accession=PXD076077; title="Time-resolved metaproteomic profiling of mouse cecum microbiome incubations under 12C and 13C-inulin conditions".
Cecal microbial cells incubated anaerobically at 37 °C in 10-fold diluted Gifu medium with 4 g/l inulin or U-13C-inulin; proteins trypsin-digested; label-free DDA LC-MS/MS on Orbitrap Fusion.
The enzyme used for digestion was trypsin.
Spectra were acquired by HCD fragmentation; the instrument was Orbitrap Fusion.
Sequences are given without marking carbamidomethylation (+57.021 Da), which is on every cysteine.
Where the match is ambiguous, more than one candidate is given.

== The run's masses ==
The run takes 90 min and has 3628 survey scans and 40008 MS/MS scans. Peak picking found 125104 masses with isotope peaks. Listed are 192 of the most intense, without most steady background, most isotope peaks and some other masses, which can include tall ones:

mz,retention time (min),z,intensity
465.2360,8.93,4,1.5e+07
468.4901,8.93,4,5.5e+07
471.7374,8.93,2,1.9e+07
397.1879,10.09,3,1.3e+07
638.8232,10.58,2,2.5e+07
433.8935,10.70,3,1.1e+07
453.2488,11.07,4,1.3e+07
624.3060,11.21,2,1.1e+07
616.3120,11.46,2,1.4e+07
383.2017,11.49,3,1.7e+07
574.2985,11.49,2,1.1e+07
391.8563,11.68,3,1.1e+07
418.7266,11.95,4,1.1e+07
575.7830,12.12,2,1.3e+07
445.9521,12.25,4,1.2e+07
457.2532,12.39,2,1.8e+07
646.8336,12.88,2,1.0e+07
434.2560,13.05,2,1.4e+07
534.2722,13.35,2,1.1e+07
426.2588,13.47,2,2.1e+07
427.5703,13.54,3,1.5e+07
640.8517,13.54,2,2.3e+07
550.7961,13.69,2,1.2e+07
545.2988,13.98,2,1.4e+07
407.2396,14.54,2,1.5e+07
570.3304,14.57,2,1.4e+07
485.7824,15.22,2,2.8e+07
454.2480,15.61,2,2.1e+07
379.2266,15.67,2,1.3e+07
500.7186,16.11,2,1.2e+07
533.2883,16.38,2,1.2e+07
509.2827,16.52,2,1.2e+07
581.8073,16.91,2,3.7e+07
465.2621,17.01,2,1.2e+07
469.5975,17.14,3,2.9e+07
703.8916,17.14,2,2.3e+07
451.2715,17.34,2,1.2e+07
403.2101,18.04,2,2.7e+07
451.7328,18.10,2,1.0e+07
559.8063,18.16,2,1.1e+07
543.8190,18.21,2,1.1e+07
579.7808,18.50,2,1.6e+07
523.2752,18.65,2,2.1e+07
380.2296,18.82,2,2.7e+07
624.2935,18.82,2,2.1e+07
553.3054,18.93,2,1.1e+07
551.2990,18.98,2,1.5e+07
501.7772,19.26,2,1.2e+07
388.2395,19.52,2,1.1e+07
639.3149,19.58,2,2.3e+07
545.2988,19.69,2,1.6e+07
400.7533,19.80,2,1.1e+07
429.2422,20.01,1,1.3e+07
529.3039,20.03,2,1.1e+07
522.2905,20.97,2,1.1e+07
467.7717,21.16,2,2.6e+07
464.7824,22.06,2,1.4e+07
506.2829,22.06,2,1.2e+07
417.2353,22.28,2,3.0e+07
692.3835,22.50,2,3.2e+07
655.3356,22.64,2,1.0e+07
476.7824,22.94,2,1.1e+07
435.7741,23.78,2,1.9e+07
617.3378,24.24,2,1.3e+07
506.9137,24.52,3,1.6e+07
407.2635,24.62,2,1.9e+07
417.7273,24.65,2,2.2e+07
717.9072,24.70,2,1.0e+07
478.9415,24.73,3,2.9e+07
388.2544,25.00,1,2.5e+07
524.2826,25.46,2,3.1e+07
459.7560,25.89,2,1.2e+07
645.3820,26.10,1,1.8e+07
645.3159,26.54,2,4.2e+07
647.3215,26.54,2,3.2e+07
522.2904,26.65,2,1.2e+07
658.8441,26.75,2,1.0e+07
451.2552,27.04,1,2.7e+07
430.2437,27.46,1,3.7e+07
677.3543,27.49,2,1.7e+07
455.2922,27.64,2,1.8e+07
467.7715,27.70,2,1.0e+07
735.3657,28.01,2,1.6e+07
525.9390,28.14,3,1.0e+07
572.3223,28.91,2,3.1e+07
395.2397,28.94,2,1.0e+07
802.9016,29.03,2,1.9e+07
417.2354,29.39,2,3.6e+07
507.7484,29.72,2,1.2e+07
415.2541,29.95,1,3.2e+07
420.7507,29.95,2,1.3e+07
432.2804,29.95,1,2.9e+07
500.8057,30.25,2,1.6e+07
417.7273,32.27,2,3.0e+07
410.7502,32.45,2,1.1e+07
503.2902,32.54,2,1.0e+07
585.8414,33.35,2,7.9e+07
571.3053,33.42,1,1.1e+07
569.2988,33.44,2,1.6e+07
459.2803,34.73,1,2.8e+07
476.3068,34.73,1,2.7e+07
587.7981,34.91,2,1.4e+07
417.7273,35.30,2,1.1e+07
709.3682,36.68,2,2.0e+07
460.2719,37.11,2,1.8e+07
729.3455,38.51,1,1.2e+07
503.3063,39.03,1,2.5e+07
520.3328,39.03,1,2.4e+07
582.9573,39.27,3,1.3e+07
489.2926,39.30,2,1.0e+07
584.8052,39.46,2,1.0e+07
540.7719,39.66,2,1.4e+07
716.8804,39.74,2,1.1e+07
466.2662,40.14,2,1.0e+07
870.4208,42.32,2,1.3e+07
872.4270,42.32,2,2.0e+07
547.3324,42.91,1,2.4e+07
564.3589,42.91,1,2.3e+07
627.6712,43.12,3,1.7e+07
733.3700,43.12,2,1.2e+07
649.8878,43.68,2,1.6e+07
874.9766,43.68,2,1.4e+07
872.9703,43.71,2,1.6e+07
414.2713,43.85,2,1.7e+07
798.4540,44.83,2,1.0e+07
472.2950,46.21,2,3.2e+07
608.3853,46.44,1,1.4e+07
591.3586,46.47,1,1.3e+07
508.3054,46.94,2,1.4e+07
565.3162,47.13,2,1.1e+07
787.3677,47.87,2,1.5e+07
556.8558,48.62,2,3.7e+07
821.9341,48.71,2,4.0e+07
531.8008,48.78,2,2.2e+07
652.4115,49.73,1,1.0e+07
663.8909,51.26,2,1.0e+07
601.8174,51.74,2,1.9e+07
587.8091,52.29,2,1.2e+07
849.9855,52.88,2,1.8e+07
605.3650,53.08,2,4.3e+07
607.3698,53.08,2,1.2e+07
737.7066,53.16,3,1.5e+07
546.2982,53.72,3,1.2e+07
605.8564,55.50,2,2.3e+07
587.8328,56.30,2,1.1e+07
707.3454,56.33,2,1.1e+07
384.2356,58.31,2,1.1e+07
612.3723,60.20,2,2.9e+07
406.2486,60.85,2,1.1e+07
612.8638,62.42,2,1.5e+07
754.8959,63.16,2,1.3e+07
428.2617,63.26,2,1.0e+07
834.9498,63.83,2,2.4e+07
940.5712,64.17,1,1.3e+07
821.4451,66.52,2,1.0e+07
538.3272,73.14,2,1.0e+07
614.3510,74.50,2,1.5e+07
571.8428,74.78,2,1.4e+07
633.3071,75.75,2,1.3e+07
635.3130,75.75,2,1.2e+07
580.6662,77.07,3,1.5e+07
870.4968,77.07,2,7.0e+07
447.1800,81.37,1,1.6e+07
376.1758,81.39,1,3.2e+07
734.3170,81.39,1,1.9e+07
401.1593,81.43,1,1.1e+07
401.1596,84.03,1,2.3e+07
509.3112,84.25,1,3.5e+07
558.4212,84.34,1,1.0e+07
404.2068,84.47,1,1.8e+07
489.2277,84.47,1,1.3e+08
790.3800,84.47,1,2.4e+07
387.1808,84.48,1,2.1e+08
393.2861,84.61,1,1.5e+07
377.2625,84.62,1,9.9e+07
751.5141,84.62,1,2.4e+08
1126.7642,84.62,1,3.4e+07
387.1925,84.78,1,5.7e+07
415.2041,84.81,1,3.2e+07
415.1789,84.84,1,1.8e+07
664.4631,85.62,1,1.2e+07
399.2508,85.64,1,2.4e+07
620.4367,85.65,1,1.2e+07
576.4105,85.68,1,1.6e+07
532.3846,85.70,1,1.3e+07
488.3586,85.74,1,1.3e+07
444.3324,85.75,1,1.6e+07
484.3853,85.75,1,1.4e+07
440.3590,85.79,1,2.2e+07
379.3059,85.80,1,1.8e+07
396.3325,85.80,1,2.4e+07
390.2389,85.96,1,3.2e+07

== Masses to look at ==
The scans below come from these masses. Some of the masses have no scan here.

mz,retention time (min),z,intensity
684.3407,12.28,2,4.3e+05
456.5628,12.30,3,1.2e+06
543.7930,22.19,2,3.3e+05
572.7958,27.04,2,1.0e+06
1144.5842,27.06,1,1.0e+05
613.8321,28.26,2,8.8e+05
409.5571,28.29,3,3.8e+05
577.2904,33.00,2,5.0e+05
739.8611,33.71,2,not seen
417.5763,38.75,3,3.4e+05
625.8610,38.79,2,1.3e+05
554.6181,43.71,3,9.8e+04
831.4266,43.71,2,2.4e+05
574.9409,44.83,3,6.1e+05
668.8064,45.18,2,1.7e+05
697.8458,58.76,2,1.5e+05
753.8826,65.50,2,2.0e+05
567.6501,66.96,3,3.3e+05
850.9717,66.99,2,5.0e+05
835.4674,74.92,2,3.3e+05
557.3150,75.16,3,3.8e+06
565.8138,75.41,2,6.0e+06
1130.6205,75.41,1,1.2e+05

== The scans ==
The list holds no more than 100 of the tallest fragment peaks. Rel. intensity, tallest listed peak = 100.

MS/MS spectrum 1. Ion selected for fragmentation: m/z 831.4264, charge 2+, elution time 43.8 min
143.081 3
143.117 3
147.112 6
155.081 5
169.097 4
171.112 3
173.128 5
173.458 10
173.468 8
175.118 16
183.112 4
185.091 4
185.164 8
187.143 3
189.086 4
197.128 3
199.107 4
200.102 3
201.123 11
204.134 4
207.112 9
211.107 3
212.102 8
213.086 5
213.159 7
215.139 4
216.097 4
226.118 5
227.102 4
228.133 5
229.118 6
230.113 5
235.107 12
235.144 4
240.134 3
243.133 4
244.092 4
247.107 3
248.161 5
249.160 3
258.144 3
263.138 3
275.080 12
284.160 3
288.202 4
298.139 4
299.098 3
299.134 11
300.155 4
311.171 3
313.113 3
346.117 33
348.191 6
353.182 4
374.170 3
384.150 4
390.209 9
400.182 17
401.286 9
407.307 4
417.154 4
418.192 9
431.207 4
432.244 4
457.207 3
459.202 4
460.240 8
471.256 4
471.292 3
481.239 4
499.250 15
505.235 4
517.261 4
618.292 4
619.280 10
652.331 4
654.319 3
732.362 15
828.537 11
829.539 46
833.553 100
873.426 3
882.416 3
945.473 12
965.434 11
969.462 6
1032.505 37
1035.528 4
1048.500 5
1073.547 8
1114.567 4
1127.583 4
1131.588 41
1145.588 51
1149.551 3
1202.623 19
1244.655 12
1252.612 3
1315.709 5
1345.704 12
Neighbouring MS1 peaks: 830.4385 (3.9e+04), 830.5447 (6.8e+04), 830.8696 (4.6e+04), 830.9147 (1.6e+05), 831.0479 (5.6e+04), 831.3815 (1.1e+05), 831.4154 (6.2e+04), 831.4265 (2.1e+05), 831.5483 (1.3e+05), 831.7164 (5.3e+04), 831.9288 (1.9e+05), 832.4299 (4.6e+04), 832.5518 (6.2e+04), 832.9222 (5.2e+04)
First choice: TSQTVLSNVINDTNR
Match confidence: high
Annotated peaks:
m/z 175.118: y1
m/z 189.086: b2
m/z 299.134: b3-H2O
m/z 390.209: y3
m/z 400.182: b4-H2O
m/z 418.192: b4
m/z 499.250: b5-H2O
m/z 505.235: y4
m/z 517.261: b5
m/z 619.280: y5
m/z 732.362: y6
m/z 945.473: y8
m/z 1032.505: y9
m/z 1127.583: y10-H2O
m/z 1145.588: y10
m/z 1244.655: y11
m/z 1345.704: y12

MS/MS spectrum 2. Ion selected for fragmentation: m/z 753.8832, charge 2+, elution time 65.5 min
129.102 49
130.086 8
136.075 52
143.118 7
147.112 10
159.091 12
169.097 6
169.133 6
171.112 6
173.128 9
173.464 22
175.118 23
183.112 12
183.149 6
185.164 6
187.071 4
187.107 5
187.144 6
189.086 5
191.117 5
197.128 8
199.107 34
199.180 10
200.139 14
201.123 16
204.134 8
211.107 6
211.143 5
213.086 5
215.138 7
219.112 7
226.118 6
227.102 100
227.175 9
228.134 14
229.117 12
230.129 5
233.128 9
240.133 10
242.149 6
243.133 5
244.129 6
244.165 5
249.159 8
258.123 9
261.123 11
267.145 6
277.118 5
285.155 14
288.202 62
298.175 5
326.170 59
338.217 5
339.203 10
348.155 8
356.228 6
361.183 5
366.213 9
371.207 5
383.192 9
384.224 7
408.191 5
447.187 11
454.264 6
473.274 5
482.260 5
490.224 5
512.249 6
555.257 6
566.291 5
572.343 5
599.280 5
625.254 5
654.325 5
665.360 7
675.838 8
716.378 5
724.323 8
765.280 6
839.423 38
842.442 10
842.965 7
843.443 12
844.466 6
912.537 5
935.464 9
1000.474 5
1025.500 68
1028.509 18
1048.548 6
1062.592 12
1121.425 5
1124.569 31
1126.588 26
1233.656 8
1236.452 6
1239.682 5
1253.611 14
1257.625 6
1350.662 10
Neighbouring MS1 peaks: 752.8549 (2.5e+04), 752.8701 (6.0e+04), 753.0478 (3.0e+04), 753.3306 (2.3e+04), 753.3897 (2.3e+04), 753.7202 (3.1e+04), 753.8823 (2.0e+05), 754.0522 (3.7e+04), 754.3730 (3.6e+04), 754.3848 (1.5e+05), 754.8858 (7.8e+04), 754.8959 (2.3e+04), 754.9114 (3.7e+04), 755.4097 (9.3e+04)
First choice: GVPEVWSSVYDIR
Match confidence: high
Annotated peaks:
m/z 129.102: a2
m/z 136.075: Y immonium
m/z 159.091: W immonium
m/z 175.118: y1
m/z 288.202: y2
m/z 326.170: VPE internal
m/z 383.192: b4
m/z 454.264: a5
m/z 482.260: b5
m/z 512.249: PEVW internal
m/z 566.291: y4
m/z 599.280: PEVWS internal
m/z 665.360: y5
m/z 675.838: y11 2+
m/z 839.423: y7
m/z 1025.500: y8
m/z 1124.569: y9
m/z 1253.611: y10
m/z 1350.662: y11

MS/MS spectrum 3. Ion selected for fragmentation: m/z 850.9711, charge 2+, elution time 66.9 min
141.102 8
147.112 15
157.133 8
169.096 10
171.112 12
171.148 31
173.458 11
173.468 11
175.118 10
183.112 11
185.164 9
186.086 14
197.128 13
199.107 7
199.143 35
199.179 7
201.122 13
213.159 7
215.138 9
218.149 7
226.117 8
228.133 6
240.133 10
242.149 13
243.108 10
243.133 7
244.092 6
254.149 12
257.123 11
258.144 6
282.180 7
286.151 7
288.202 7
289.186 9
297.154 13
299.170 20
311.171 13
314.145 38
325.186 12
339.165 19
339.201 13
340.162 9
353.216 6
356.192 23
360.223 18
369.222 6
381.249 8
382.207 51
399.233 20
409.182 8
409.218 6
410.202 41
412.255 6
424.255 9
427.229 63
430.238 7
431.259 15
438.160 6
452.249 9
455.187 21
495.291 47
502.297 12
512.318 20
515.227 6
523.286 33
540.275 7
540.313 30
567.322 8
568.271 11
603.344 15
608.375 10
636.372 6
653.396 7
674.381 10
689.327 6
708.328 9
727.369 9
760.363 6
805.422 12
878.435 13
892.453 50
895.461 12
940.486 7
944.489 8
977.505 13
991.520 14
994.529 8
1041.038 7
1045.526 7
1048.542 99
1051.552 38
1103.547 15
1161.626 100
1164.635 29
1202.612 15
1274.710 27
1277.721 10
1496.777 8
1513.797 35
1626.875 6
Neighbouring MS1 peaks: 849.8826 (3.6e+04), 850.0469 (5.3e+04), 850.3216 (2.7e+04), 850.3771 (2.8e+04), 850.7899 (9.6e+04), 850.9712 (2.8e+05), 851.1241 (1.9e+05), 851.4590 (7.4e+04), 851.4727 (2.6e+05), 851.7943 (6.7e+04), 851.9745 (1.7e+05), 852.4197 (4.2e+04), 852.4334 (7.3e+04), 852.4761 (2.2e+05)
First choice: LGANAILGVSMATAAAAAK
Match confidence: high
Annotated peaks:
m/z 147.112: y1
m/z 171.112: b2
m/z 186.086: AN internal
m/z 201.122: y2-NH3
m/z 218.149: y2
m/z 242.149: b3
m/z 243.108: GAN internal
m/z 257.123: ANA internal
m/z 289.186: y3
m/z 299.170: NAI internal
m/z 314.145: GANA internal
m/z 339.165: b4-NH3
m/z 356.192: b4
m/z 360.223: y4
m/z 399.233: a5
m/z 409.218: b5-H2O
m/z 410.202: b5-NH3
m/z 412.255: NAIL internal
m/z 427.229: b5
m/z 431.259: y5
m/z 502.297: y6
m/z 512.318: a6
m/z 523.286: b6-NH3
m/z 540.313: b6
m/z 603.344: y7
m/z 636.372: b7-NH3
m/z 653.396: b7
m/z 674.381: y8
m/z 805.422: y9
m/z 892.453: y10
m/z 991.520: y11
m/z 1048.542: y12
m/z 1161.626: y13
m/z 1274.710: y14
m/z 1513.797: y17-NH3

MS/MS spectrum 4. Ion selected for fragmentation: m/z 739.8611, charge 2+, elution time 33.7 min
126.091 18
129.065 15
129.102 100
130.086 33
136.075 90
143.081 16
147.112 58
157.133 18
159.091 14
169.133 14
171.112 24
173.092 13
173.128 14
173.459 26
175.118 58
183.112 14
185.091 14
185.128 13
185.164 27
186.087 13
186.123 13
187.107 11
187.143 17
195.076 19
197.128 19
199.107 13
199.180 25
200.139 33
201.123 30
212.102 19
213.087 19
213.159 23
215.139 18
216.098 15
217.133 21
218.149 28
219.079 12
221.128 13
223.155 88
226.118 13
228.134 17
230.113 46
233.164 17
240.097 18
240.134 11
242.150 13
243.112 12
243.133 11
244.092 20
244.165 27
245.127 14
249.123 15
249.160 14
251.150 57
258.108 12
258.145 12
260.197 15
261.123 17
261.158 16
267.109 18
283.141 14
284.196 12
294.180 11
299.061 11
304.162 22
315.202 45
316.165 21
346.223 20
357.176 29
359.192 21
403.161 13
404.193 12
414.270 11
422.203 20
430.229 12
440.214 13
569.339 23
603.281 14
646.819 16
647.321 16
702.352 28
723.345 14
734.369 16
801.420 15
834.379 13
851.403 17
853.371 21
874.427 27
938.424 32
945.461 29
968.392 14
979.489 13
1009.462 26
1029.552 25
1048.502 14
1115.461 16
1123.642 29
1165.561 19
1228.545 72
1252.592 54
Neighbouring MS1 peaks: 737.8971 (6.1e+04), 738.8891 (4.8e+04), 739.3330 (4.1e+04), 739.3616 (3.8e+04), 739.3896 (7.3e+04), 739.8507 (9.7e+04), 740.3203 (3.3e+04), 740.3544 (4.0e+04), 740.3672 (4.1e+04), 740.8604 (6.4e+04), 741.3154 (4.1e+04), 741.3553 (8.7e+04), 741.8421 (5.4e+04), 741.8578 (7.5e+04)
First choice: ADIGLAGM[+15.9949]TVTEER
Match confidence: fairly high
Annotated peaks:
m/z 175.118: y1
m/z 304.162: y2
m/z 357.176: b4
m/z 646.819: y12 2+
m/z 647.321: y12 2+ iso1
m/z 734.369: y6
m/z 874.427: y8-CH4SO
m/z 938.424: y8
m/z 945.461: b10
m/z 1009.462: y9

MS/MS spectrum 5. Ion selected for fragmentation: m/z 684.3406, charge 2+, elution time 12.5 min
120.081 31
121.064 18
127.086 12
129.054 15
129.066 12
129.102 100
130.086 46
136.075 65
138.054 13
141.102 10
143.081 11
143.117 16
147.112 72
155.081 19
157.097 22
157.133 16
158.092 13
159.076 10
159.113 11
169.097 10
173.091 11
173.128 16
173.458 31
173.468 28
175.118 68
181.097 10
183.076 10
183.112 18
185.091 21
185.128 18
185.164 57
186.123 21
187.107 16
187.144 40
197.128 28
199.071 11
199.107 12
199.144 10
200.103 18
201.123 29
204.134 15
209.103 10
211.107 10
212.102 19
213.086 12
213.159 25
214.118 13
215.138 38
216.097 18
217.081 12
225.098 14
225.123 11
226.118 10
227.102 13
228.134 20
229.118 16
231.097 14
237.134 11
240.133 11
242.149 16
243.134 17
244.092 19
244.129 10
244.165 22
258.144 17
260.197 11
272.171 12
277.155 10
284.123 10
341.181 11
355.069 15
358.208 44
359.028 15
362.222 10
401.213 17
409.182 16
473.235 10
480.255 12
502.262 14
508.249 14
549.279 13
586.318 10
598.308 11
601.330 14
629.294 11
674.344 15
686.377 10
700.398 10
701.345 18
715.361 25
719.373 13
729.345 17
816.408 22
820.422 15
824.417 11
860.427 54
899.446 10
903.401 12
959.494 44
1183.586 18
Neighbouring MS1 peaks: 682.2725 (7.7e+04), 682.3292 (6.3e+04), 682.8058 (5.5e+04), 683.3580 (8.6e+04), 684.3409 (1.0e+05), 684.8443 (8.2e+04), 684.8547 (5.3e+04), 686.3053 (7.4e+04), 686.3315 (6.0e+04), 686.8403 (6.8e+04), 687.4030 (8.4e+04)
First choice: SPSHVCVVTPER
Match confidence: high
Annotated peaks:
m/z 157.097: a2
m/z 158.092: y1-NH3
m/z 175.118: y1
m/z 185.091: b2
m/z 244.129: a3
m/z 401.213: y3
m/z 409.182: b4
m/z 480.255: y8 2+
m/z 502.262: y4
m/z 508.249: b5
m/z 601.330: y5
m/z 700.398: y6
m/z 860.427: y7
m/z 959.494: y8
m/z 1183.586: y10

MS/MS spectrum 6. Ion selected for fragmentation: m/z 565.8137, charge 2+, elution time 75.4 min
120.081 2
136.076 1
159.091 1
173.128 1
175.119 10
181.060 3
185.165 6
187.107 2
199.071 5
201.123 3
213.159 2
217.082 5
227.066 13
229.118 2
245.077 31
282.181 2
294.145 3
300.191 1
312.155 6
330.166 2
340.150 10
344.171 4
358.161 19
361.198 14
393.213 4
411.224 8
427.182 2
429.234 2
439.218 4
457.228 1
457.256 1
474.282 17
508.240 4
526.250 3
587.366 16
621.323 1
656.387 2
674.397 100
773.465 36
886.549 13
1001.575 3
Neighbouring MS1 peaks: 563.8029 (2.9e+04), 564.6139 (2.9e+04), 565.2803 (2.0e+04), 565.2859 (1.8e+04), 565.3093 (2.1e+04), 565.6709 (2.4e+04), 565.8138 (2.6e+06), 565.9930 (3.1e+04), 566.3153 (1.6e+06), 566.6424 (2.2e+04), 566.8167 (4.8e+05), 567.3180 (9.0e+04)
First choice: EDLVSLLWR
Match confidence: high
Annotated peaks:
m/z 159.091: W immonium
m/z 173.128: SL-CO internal
m/z 175.119: y1
m/z 185.165: LV-CO internal
m/z 187.107: VS internal
m/z 201.123: SL internal
m/z 213.159: LV internal
m/z 217.082: a2
m/z 227.066: b2-H2O
m/z 229.118: DL internal
m/z 245.077: b2
m/z 282.181: LVS-H2O internal
m/z 300.191: LVS internal
m/z 330.166: a3
m/z 340.150: b3-H2O
m/z 344.171: y2-NH3
m/z 358.161: b3
m/z 361.198: y2
m/z 429.234: a4
m/z 439.218: b4-H2O
m/z 457.228: b4
m/z 457.256: y3-NH3
m/z 474.282: y3
m/z 526.250: b5-H2O
m/z 587.366: y4
m/z 656.387: y5-H2O
m/z 674.397: y5
m/z 773.465: y6
m/z 886.549: y7
m/z 1001.575: y8

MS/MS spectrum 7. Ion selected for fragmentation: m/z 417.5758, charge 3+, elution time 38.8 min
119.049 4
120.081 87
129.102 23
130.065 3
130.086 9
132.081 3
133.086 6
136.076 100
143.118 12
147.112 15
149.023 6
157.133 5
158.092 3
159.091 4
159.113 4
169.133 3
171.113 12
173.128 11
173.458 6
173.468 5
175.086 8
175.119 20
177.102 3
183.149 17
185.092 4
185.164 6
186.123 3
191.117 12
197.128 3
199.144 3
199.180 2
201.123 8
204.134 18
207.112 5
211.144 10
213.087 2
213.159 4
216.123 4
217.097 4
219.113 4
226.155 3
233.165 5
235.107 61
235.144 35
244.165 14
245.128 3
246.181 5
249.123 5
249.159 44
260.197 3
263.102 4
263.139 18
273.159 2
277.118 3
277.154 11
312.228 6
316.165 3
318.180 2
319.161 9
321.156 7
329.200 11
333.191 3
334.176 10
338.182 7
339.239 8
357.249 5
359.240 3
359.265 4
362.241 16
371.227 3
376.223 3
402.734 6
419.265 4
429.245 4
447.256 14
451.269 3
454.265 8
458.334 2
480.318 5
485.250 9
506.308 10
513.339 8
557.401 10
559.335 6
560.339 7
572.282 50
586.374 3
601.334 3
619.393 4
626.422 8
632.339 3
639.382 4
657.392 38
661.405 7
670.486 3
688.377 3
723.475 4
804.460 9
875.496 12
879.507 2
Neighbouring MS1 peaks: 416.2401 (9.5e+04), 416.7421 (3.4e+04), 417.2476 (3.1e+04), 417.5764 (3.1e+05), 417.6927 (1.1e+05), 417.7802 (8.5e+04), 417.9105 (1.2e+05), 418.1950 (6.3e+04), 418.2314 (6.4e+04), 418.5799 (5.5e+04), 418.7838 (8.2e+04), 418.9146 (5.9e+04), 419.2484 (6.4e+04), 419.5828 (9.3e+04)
First choice: IYVAFPIKDGK
Match confidence: high
Annotated peaks:
m/z 120.081: F immonium
m/z 129.102: y1-H2O
m/z 130.086: y1-NH3
m/z 136.076: Y immonium
m/z 147.112: y1
m/z 186.123: y2-H2O
m/z 204.134: y2
m/z 249.159: a2
m/z 277.154: b2
m/z 316.165: AFP internal
m/z 318.180: VAF internal
m/z 319.161: y3
m/z 329.200: y6 2+
m/z 334.176: YVA internal
m/z 339.239: PIK internal
m/z 376.223: b3
m/z 402.734: y7 2+
m/z 419.265: a4
m/z 429.245: b4-H2O
m/z 447.256: b4
m/z 454.265: PIKD internal
m/z 560.339: y5
m/z 639.382: y6-H2O
m/z 657.392: y6
m/z 804.460: b7
m/z 875.496: y8

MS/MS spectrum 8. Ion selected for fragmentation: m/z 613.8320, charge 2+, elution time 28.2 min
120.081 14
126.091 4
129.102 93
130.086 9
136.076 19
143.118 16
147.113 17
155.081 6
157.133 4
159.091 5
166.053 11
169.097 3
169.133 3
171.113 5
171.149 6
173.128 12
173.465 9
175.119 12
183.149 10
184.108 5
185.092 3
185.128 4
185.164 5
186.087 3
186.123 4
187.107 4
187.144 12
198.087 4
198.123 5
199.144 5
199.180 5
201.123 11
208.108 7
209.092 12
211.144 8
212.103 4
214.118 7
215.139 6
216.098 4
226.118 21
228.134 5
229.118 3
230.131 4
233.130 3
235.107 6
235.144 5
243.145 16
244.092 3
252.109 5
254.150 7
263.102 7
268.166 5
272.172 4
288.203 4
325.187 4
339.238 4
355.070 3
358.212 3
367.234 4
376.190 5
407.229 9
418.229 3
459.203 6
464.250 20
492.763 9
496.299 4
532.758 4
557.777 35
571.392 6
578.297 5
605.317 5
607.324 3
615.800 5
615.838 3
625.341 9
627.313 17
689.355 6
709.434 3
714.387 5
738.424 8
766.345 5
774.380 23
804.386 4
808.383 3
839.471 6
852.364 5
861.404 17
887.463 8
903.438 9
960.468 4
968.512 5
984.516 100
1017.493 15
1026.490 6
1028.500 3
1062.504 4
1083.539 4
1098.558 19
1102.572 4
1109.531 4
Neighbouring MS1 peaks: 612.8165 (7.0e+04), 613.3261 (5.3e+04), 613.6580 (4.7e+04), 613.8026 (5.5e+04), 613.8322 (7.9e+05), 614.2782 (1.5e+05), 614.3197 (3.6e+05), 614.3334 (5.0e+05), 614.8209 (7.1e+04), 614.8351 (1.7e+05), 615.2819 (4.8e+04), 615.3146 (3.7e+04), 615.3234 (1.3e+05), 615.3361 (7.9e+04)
First choice: KNPLFYGPYK
Match confidence: high
Annotated peaks:
m/z 120.081: F immonium
m/z 129.102: y1-H2O
m/z 130.086: y1-NH3
m/z 136.076: Y immonium
m/z 147.113: y1
m/z 226.118: b2-NH3
m/z 243.145: b2
m/z 325.187: NPL internal
m/z 358.212: PLF internal
m/z 407.229: y3
m/z 464.250: y4
m/z 492.763: y8 2+
m/z 578.297: PLFYG internal
m/z 605.317: precursor-NH3 2+
m/z 627.313: y5
m/z 774.380: y6
m/z 887.463: y7
m/z 984.516: y8
m/z 1098.558: y9

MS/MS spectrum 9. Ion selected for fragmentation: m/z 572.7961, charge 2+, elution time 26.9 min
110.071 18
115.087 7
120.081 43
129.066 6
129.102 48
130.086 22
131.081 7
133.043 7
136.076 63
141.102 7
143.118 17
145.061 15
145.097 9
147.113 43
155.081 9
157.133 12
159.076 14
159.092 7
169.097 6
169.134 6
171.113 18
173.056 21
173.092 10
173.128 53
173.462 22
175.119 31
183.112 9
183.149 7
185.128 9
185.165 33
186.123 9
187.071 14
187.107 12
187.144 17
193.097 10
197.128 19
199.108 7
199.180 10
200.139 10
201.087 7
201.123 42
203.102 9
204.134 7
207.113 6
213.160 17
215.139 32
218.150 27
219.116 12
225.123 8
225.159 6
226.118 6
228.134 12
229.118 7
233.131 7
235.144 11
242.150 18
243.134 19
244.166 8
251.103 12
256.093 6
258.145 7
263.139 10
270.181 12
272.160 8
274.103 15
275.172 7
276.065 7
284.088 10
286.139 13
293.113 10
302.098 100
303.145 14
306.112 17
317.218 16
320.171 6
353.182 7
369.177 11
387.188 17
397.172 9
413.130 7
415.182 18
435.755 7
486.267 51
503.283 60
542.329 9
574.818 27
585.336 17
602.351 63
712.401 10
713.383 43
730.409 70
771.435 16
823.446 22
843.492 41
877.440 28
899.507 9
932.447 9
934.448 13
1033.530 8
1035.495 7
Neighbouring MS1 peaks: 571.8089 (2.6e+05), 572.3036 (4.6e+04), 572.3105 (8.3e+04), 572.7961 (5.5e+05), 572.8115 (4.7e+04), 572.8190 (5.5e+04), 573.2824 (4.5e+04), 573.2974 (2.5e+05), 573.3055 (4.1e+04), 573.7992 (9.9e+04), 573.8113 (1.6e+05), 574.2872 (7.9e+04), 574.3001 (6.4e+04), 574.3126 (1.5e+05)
First choice: N[+0.9840]GEIQVGEVAK
Match confidence: high
Annotated peaks:
m/z 129.102: y1-H2O
m/z 130.086: y1-NH3
m/z 145.061: a2
m/z 147.113: y1
m/z 173.056: b2
m/z 200.139: y2-H2O
m/z 201.123: y2-NH3
m/z 218.150: y2
m/z 274.103: a3
m/z 284.088: b3-H2O
m/z 286.139: VGE internal
m/z 302.098: b3
m/z 317.218: y3
m/z 387.188: a4
m/z 397.172: b4-H2O
m/z 415.182: b4
m/z 503.283: y5
m/z 602.351: y6
m/z 712.401: y7-H2O
m/z 713.383: y7-NH3
m/z 730.409: y7
m/z 843.492: y8

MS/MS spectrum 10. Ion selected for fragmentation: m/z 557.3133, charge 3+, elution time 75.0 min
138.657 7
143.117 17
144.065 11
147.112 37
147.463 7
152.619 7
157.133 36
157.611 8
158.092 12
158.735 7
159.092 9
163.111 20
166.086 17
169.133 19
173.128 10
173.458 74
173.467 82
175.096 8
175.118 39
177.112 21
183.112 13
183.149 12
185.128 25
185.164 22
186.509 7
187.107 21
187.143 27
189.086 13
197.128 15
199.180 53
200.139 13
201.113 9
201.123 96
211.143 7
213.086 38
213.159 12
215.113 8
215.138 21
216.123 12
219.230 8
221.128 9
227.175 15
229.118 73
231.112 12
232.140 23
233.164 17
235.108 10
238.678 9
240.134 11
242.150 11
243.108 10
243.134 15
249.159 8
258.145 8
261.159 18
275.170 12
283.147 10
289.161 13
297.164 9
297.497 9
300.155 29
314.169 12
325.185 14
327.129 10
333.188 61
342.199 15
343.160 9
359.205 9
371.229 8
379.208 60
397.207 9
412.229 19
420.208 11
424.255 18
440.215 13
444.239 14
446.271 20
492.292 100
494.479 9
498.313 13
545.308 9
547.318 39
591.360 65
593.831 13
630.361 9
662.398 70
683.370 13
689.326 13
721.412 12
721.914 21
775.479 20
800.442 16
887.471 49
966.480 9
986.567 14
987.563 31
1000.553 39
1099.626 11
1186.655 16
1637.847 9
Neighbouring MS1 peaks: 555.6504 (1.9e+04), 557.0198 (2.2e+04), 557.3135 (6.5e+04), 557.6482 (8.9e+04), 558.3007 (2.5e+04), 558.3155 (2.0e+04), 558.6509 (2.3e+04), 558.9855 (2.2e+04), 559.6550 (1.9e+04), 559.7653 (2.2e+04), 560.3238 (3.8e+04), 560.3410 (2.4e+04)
First choice: LIDVQNPDLAVIFGR
Match confidence: high
Annotated peaks:
m/z 158.092: y1-NH3
m/z 175.118: y1
m/z 199.180: a2
m/z 215.113: y2-NH3
m/z 227.175: b2
m/z 232.140: y2
m/z 300.155: DLA internal
m/z 327.129: NPD internal
m/z 342.199: b3
m/z 343.160: DVQ internal
m/z 379.208: y3
m/z 397.207: PDLA internal
m/z 440.215: NPDL internal
m/z 492.292: y4
m/z 591.360: y5
m/z 662.398: y6
m/z 683.370: b6
m/z 775.479: y7
m/z 987.563: y9

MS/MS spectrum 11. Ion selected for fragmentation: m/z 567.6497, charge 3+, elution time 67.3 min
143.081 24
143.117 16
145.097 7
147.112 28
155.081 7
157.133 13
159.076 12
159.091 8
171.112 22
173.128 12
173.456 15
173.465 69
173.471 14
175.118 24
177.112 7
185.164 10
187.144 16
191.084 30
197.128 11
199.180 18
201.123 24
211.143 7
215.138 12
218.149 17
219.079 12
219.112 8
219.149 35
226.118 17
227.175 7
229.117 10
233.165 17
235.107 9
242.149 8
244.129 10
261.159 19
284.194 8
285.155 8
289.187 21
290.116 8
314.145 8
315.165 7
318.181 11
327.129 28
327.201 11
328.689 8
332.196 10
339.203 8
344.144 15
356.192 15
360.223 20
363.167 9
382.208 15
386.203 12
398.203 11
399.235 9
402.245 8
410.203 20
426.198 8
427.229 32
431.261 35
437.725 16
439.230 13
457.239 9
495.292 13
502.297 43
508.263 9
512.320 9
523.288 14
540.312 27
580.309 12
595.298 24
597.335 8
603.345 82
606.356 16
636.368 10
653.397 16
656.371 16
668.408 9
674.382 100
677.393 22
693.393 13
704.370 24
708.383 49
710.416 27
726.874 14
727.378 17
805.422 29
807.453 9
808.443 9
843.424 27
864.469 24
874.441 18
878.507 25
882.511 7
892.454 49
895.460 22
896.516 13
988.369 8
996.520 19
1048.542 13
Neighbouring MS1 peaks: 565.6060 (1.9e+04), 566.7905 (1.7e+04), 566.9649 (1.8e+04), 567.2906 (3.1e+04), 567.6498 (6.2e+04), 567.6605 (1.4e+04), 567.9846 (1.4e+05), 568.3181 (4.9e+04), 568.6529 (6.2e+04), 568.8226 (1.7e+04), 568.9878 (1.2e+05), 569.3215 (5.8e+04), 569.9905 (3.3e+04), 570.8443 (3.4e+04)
The same neutral mass as scan 3, in a different charge state and at about the same time. Shared peaks include that scan's y4, y5, y6, y7, y8, y9, y10 and y12.
First choice: LGANAILGVSMATAAAAAK
Match confidence: high
Annotated peaks:
m/z 143.081: AA internal
m/z 143.117: a2
m/z 145.097: y3 2+
m/z 147.112: y1
m/z 171.112: b2
m/z 191.084: SM-CO internal
m/z 199.180: IL-CO internal
m/z 201.123: y2-NH3
m/z 218.149: y2
m/z 219.079: SM internal
m/z 226.118: GVS-H2O internal
m/z 227.175: IL internal
m/z 242.149: b3
m/z 244.129: GVS internal
m/z 284.194: ILG internal
m/z 285.155: AAAA internal
m/z 289.187: y3
m/z 290.116: SMA internal
m/z 314.145: GANA internal
m/z 315.165: ATAA internal
m/z 328.689: y8-H2O 2+
m/z 356.192: b4
m/z 360.223: y4
m/z 399.235: a5
m/z 410.203: b5-NH3
m/z 427.229: b5
m/z 431.261: y5
m/z 437.725: y10-H2O 2+
m/z 502.297: y6
m/z 512.320: a6
m/z 523.288: b6-NH3
m/z 540.312: b6
m/z 603.345: y7
m/z 636.368: b7-NH3
m/z 653.397: b7
m/z 656.371: y8-H2O
m/z 674.382: y8
m/z 693.393: b8-NH3
m/z 710.416: b8
m/z 805.422: y9
m/z 874.441: y10-H2O
m/z 878.507: b10-H2O
m/z 892.454: y10
m/z 896.516: b10
m/z 1048.542: y12

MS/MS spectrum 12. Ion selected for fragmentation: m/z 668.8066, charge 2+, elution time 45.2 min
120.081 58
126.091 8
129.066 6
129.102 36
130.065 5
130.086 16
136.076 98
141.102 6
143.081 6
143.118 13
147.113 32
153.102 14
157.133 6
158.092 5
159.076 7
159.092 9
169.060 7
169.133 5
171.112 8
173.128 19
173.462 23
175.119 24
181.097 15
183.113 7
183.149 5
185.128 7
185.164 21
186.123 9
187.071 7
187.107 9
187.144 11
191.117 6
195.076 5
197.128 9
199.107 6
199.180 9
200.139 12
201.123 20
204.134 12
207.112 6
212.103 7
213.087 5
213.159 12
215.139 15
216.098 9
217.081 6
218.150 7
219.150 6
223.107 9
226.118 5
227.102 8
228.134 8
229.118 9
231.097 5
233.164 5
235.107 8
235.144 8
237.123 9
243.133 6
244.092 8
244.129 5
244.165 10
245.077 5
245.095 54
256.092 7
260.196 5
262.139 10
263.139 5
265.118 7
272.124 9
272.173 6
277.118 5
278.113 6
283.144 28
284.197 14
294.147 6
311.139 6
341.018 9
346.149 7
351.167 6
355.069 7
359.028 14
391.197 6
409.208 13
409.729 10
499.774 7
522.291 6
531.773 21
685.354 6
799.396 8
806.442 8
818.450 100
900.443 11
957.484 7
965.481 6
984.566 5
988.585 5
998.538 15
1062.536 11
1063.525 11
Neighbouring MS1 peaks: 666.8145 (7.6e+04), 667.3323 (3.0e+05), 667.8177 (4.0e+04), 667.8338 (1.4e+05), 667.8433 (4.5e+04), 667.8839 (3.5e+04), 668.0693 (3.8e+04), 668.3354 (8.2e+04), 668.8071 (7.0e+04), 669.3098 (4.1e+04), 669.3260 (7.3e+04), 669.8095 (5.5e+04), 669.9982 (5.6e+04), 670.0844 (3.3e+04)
First choice: EGSYTNYLFDK
Match confidence: high
Annotated peaks:
m/z 120.081: F immonium
m/z 129.102: y1-H2O
m/z 130.086: y1-NH3
m/z 136.076: Y immonium
m/z 147.113: y1
m/z 159.076: a2
m/z 169.060: b2-H2O
m/z 187.071: b2
m/z 244.129: y2-H2O
m/z 256.092: b3-H2O
m/z 262.139: y2
m/z 391.197: y3-H2O
m/z 409.208: y3
m/z 522.291: y4
m/z 685.354: y5
m/z 799.396: y6
m/z 900.443: y7

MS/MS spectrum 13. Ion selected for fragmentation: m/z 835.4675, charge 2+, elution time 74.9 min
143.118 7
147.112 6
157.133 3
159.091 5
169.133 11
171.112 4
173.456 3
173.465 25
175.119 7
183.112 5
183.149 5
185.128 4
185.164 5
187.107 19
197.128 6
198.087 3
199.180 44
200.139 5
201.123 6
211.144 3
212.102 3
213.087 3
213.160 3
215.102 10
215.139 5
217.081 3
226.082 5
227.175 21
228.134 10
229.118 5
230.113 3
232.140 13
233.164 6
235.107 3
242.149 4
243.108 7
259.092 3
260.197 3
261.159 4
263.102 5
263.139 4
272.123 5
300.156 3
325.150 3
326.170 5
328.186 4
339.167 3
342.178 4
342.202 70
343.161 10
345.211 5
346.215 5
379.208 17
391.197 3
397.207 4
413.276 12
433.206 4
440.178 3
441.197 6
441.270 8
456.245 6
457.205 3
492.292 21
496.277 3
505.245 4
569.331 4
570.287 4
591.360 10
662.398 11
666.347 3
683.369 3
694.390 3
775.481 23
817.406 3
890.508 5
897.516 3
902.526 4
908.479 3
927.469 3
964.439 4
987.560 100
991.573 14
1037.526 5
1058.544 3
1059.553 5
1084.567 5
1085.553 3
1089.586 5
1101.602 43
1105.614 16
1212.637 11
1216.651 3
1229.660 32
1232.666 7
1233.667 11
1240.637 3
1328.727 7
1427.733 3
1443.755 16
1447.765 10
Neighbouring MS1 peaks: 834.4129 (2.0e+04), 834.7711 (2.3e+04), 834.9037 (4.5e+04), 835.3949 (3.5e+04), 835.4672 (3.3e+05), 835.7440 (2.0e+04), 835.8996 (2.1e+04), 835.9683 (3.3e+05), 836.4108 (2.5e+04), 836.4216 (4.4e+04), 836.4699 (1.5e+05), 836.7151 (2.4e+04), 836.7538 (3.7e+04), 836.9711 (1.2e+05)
The same neutral mass as scan 10, at another charge and at about the same time. Shared peaks include scan 10's y1, y2, y3, y4, y5, y6, y7 and y9.
First choice: LIDVQNPDLAVIFGR
Match confidence: high
Annotated peaks:
m/z 143.118: AV-CO internal
m/z 157.133: LA-CO internal
m/z 171.112: AV internal
m/z 175.119: y1
m/z 185.128: LA internal
m/z 185.164: VI-CO internal
m/z 187.107: DV-CO internal
m/z 199.180: a2
m/z 200.139: VQ-CO internal
m/z 201.123: ID-CO internal
m/z 212.102: NP internal
m/z 213.087: PD internal
m/z 213.160: VI internal
m/z 215.102: DV internal
m/z 227.175: b2
m/z 228.134: VQ internal
m/z 229.118: ID internal
m/z 232.140: y2
m/z 233.164: IF-CO internal
m/z 243.108: QN internal
m/z 261.159: IF internal
m/z 300.156: DLA internal
m/z 326.170: PDL internal
m/z 328.186: IDV internal
m/z 342.178: VQN internal
m/z 342.202: b3
m/z 343.161: DVQ internal
m/z 379.208: y3
m/z 397.207: PDLA internal
m/z 413.276: a4
m/z 441.270: b4
m/z 456.245: IDVQ internal
m/z 457.205: DVQN internal
m/z 492.292: y4
m/z 496.277: PDLAV internal
m/z 569.331: b5
m/z 591.360: y5
m/z 662.398: y6
m/z 666.347: b6-NH3
m/z 683.369: b6
m/z 775.481: y7
m/z 890.508: y8
m/z 987.560: y9
m/z 1084.567: y10-NH3
m/z 1101.602: y10
m/z 1212.637: y11-NH3
m/z 1229.660: y11
m/z 1328.727: y12
m/z 1443.755: y13

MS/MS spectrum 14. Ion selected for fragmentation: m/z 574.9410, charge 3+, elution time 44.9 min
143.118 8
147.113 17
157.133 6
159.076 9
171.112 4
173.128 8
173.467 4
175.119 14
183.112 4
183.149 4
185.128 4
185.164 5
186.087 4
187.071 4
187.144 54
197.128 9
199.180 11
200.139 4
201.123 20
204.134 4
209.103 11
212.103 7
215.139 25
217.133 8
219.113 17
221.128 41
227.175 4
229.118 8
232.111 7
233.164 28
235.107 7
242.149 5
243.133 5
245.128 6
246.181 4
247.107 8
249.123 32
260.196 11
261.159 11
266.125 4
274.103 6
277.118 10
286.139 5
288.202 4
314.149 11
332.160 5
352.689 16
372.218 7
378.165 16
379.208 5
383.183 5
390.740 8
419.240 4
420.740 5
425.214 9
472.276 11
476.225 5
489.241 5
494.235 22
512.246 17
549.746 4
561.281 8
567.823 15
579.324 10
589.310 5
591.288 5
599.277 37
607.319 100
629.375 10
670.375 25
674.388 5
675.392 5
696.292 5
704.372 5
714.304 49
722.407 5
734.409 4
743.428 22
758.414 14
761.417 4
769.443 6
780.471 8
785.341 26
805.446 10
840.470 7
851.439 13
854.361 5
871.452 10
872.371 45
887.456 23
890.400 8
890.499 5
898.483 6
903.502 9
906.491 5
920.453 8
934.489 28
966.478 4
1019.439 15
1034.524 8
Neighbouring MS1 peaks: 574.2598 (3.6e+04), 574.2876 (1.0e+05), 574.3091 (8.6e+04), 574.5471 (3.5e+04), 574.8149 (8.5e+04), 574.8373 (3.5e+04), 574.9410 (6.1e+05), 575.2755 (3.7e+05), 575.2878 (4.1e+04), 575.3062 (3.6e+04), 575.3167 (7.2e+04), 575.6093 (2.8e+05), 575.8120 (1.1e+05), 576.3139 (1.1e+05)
First choice: AHGIDLPFSADSSYSR
Match confidence: high
Annotated peaks:
m/z 175.119: y1
m/z 209.103: b2
m/z 266.125: b3
m/z 274.103: SAD internal
m/z 286.139: GID internal
m/z 314.149: PFS-H2O internal
m/z 332.160: PFS internal
m/z 352.689: b7 2+
m/z 379.208: b4
m/z 425.214: y3
m/z 476.225: b5-H2O
m/z 494.235: b5
m/z 512.246: y4
m/z 549.746: y10-H2O 2+
m/z 579.324: a6
m/z 589.310: b6-H2O
m/z 599.277: y5
m/z 607.319: b6
m/z 696.292: y6-H2O
m/z 704.372: b7
m/z 714.304: y6
m/z 785.341: y7
m/z 851.439: b8
m/z 854.361: y8-H2O
m/z 872.371: y8
m/z 920.453: b9-H2O
m/z 1019.439: y9

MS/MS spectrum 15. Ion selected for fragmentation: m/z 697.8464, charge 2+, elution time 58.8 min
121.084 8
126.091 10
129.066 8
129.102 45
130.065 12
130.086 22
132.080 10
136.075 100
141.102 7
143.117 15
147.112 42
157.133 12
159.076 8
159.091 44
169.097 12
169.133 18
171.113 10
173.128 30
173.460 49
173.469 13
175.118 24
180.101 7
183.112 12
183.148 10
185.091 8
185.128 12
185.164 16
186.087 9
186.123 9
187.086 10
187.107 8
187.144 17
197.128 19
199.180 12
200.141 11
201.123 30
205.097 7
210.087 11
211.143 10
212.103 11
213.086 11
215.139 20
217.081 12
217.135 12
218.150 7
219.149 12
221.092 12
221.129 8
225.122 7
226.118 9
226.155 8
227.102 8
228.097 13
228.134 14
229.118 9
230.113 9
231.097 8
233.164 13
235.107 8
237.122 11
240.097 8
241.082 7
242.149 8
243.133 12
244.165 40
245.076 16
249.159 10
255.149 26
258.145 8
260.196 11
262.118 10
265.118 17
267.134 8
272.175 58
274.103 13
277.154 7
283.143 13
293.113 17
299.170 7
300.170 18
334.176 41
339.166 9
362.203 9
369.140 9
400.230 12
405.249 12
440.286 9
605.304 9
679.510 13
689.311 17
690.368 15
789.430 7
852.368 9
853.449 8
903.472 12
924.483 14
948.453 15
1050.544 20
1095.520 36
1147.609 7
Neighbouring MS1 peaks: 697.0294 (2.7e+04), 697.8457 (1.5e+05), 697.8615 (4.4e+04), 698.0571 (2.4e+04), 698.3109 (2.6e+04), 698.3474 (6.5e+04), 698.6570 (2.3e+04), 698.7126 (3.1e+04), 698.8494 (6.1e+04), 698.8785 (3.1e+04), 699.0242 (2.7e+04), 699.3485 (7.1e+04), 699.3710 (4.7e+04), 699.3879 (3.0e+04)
First choice: WLFGTANGWQSK
Match confidence: fairly high
Annotated peaks:
m/z 129.102: y1-H2O
m/z 130.086: y1-NH3
m/z 147.112: y1
m/z 159.091: W immonium
m/z 272.175: a2
m/z 300.170: b2
m/z 362.203: y3
m/z 605.304: b5
m/z 948.453: y9
m/z 1095.520: y10

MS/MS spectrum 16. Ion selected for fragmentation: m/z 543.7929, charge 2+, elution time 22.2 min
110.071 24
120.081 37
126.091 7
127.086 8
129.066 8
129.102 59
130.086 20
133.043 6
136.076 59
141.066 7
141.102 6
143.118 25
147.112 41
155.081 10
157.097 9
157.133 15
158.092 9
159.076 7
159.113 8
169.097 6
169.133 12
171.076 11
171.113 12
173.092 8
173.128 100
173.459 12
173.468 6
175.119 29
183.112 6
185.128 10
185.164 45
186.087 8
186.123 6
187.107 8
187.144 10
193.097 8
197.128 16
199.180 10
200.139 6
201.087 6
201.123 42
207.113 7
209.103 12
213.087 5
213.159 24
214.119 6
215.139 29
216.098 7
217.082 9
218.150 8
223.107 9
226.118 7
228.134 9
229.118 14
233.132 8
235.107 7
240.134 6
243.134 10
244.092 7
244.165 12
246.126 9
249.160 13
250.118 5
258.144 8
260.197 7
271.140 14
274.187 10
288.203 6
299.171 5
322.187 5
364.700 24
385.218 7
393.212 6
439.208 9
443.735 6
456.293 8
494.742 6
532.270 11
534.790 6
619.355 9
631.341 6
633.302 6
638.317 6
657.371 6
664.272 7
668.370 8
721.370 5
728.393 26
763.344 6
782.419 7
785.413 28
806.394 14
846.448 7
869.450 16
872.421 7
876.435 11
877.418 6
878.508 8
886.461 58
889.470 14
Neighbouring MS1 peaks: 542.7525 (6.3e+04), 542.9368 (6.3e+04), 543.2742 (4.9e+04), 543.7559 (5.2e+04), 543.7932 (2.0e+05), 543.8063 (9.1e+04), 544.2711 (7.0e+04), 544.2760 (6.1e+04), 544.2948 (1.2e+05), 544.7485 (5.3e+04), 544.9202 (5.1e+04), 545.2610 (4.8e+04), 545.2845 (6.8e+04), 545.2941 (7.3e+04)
First choice: SITGPVEEVR
Match confidence: high
Annotated peaks:
m/z 158.092: y1-NH3
m/z 173.128: a2
m/z 175.119: y1
m/z 183.112: b2-H2O
m/z 201.123: b2
m/z 274.187: y2
m/z 364.700: y6 2+
m/z 385.218: y3-H2O
m/z 393.212: y7 2+
m/z 443.735: y8 2+
m/z 532.270: y4
m/z 534.790: precursor-H2O 2+
m/z 631.341: y5
m/z 728.393: y6
m/z 785.413: y7
m/z 886.461: y8

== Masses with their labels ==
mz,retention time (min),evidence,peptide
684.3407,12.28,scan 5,SPSHVCVVTPER
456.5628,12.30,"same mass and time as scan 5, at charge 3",SPSHVCVVTPER
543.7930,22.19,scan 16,SITGPVEEVR
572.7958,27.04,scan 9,N[+0.9840]GEIQVGEVAK
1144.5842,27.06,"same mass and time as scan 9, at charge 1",N[+0.9840]GEIQVGEVAK
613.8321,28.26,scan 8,KNPLFYGPYK
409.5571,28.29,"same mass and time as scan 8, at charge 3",KNPLFYGPYK
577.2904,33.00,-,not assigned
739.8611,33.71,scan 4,ADIGLAGM[+15.9949]TVTEER
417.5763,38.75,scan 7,IYVAFPIKDGK
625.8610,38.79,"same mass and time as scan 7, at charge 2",IYVAFPIKDGK
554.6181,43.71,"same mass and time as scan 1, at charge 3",TSQTVLSNVINDTNR
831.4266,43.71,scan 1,TSQTVLSNVINDTNR
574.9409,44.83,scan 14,AHGIDLPFSADSSYSR
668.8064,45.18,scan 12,EGSYTNYLFDK
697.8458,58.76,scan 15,WLFGTANGWQSK
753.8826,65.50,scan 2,GVPEVWSSVYDIR
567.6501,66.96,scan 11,LGANAILGVSMATAAAAAK
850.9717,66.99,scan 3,LGANAILGVSMATAAAAAK
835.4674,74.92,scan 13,LIDVQNPDLAVIFGR
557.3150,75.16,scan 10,LIDVQNPDLAVIFGR
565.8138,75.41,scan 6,EDLVSLLWR
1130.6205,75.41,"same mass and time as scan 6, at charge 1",EDLVSLLWR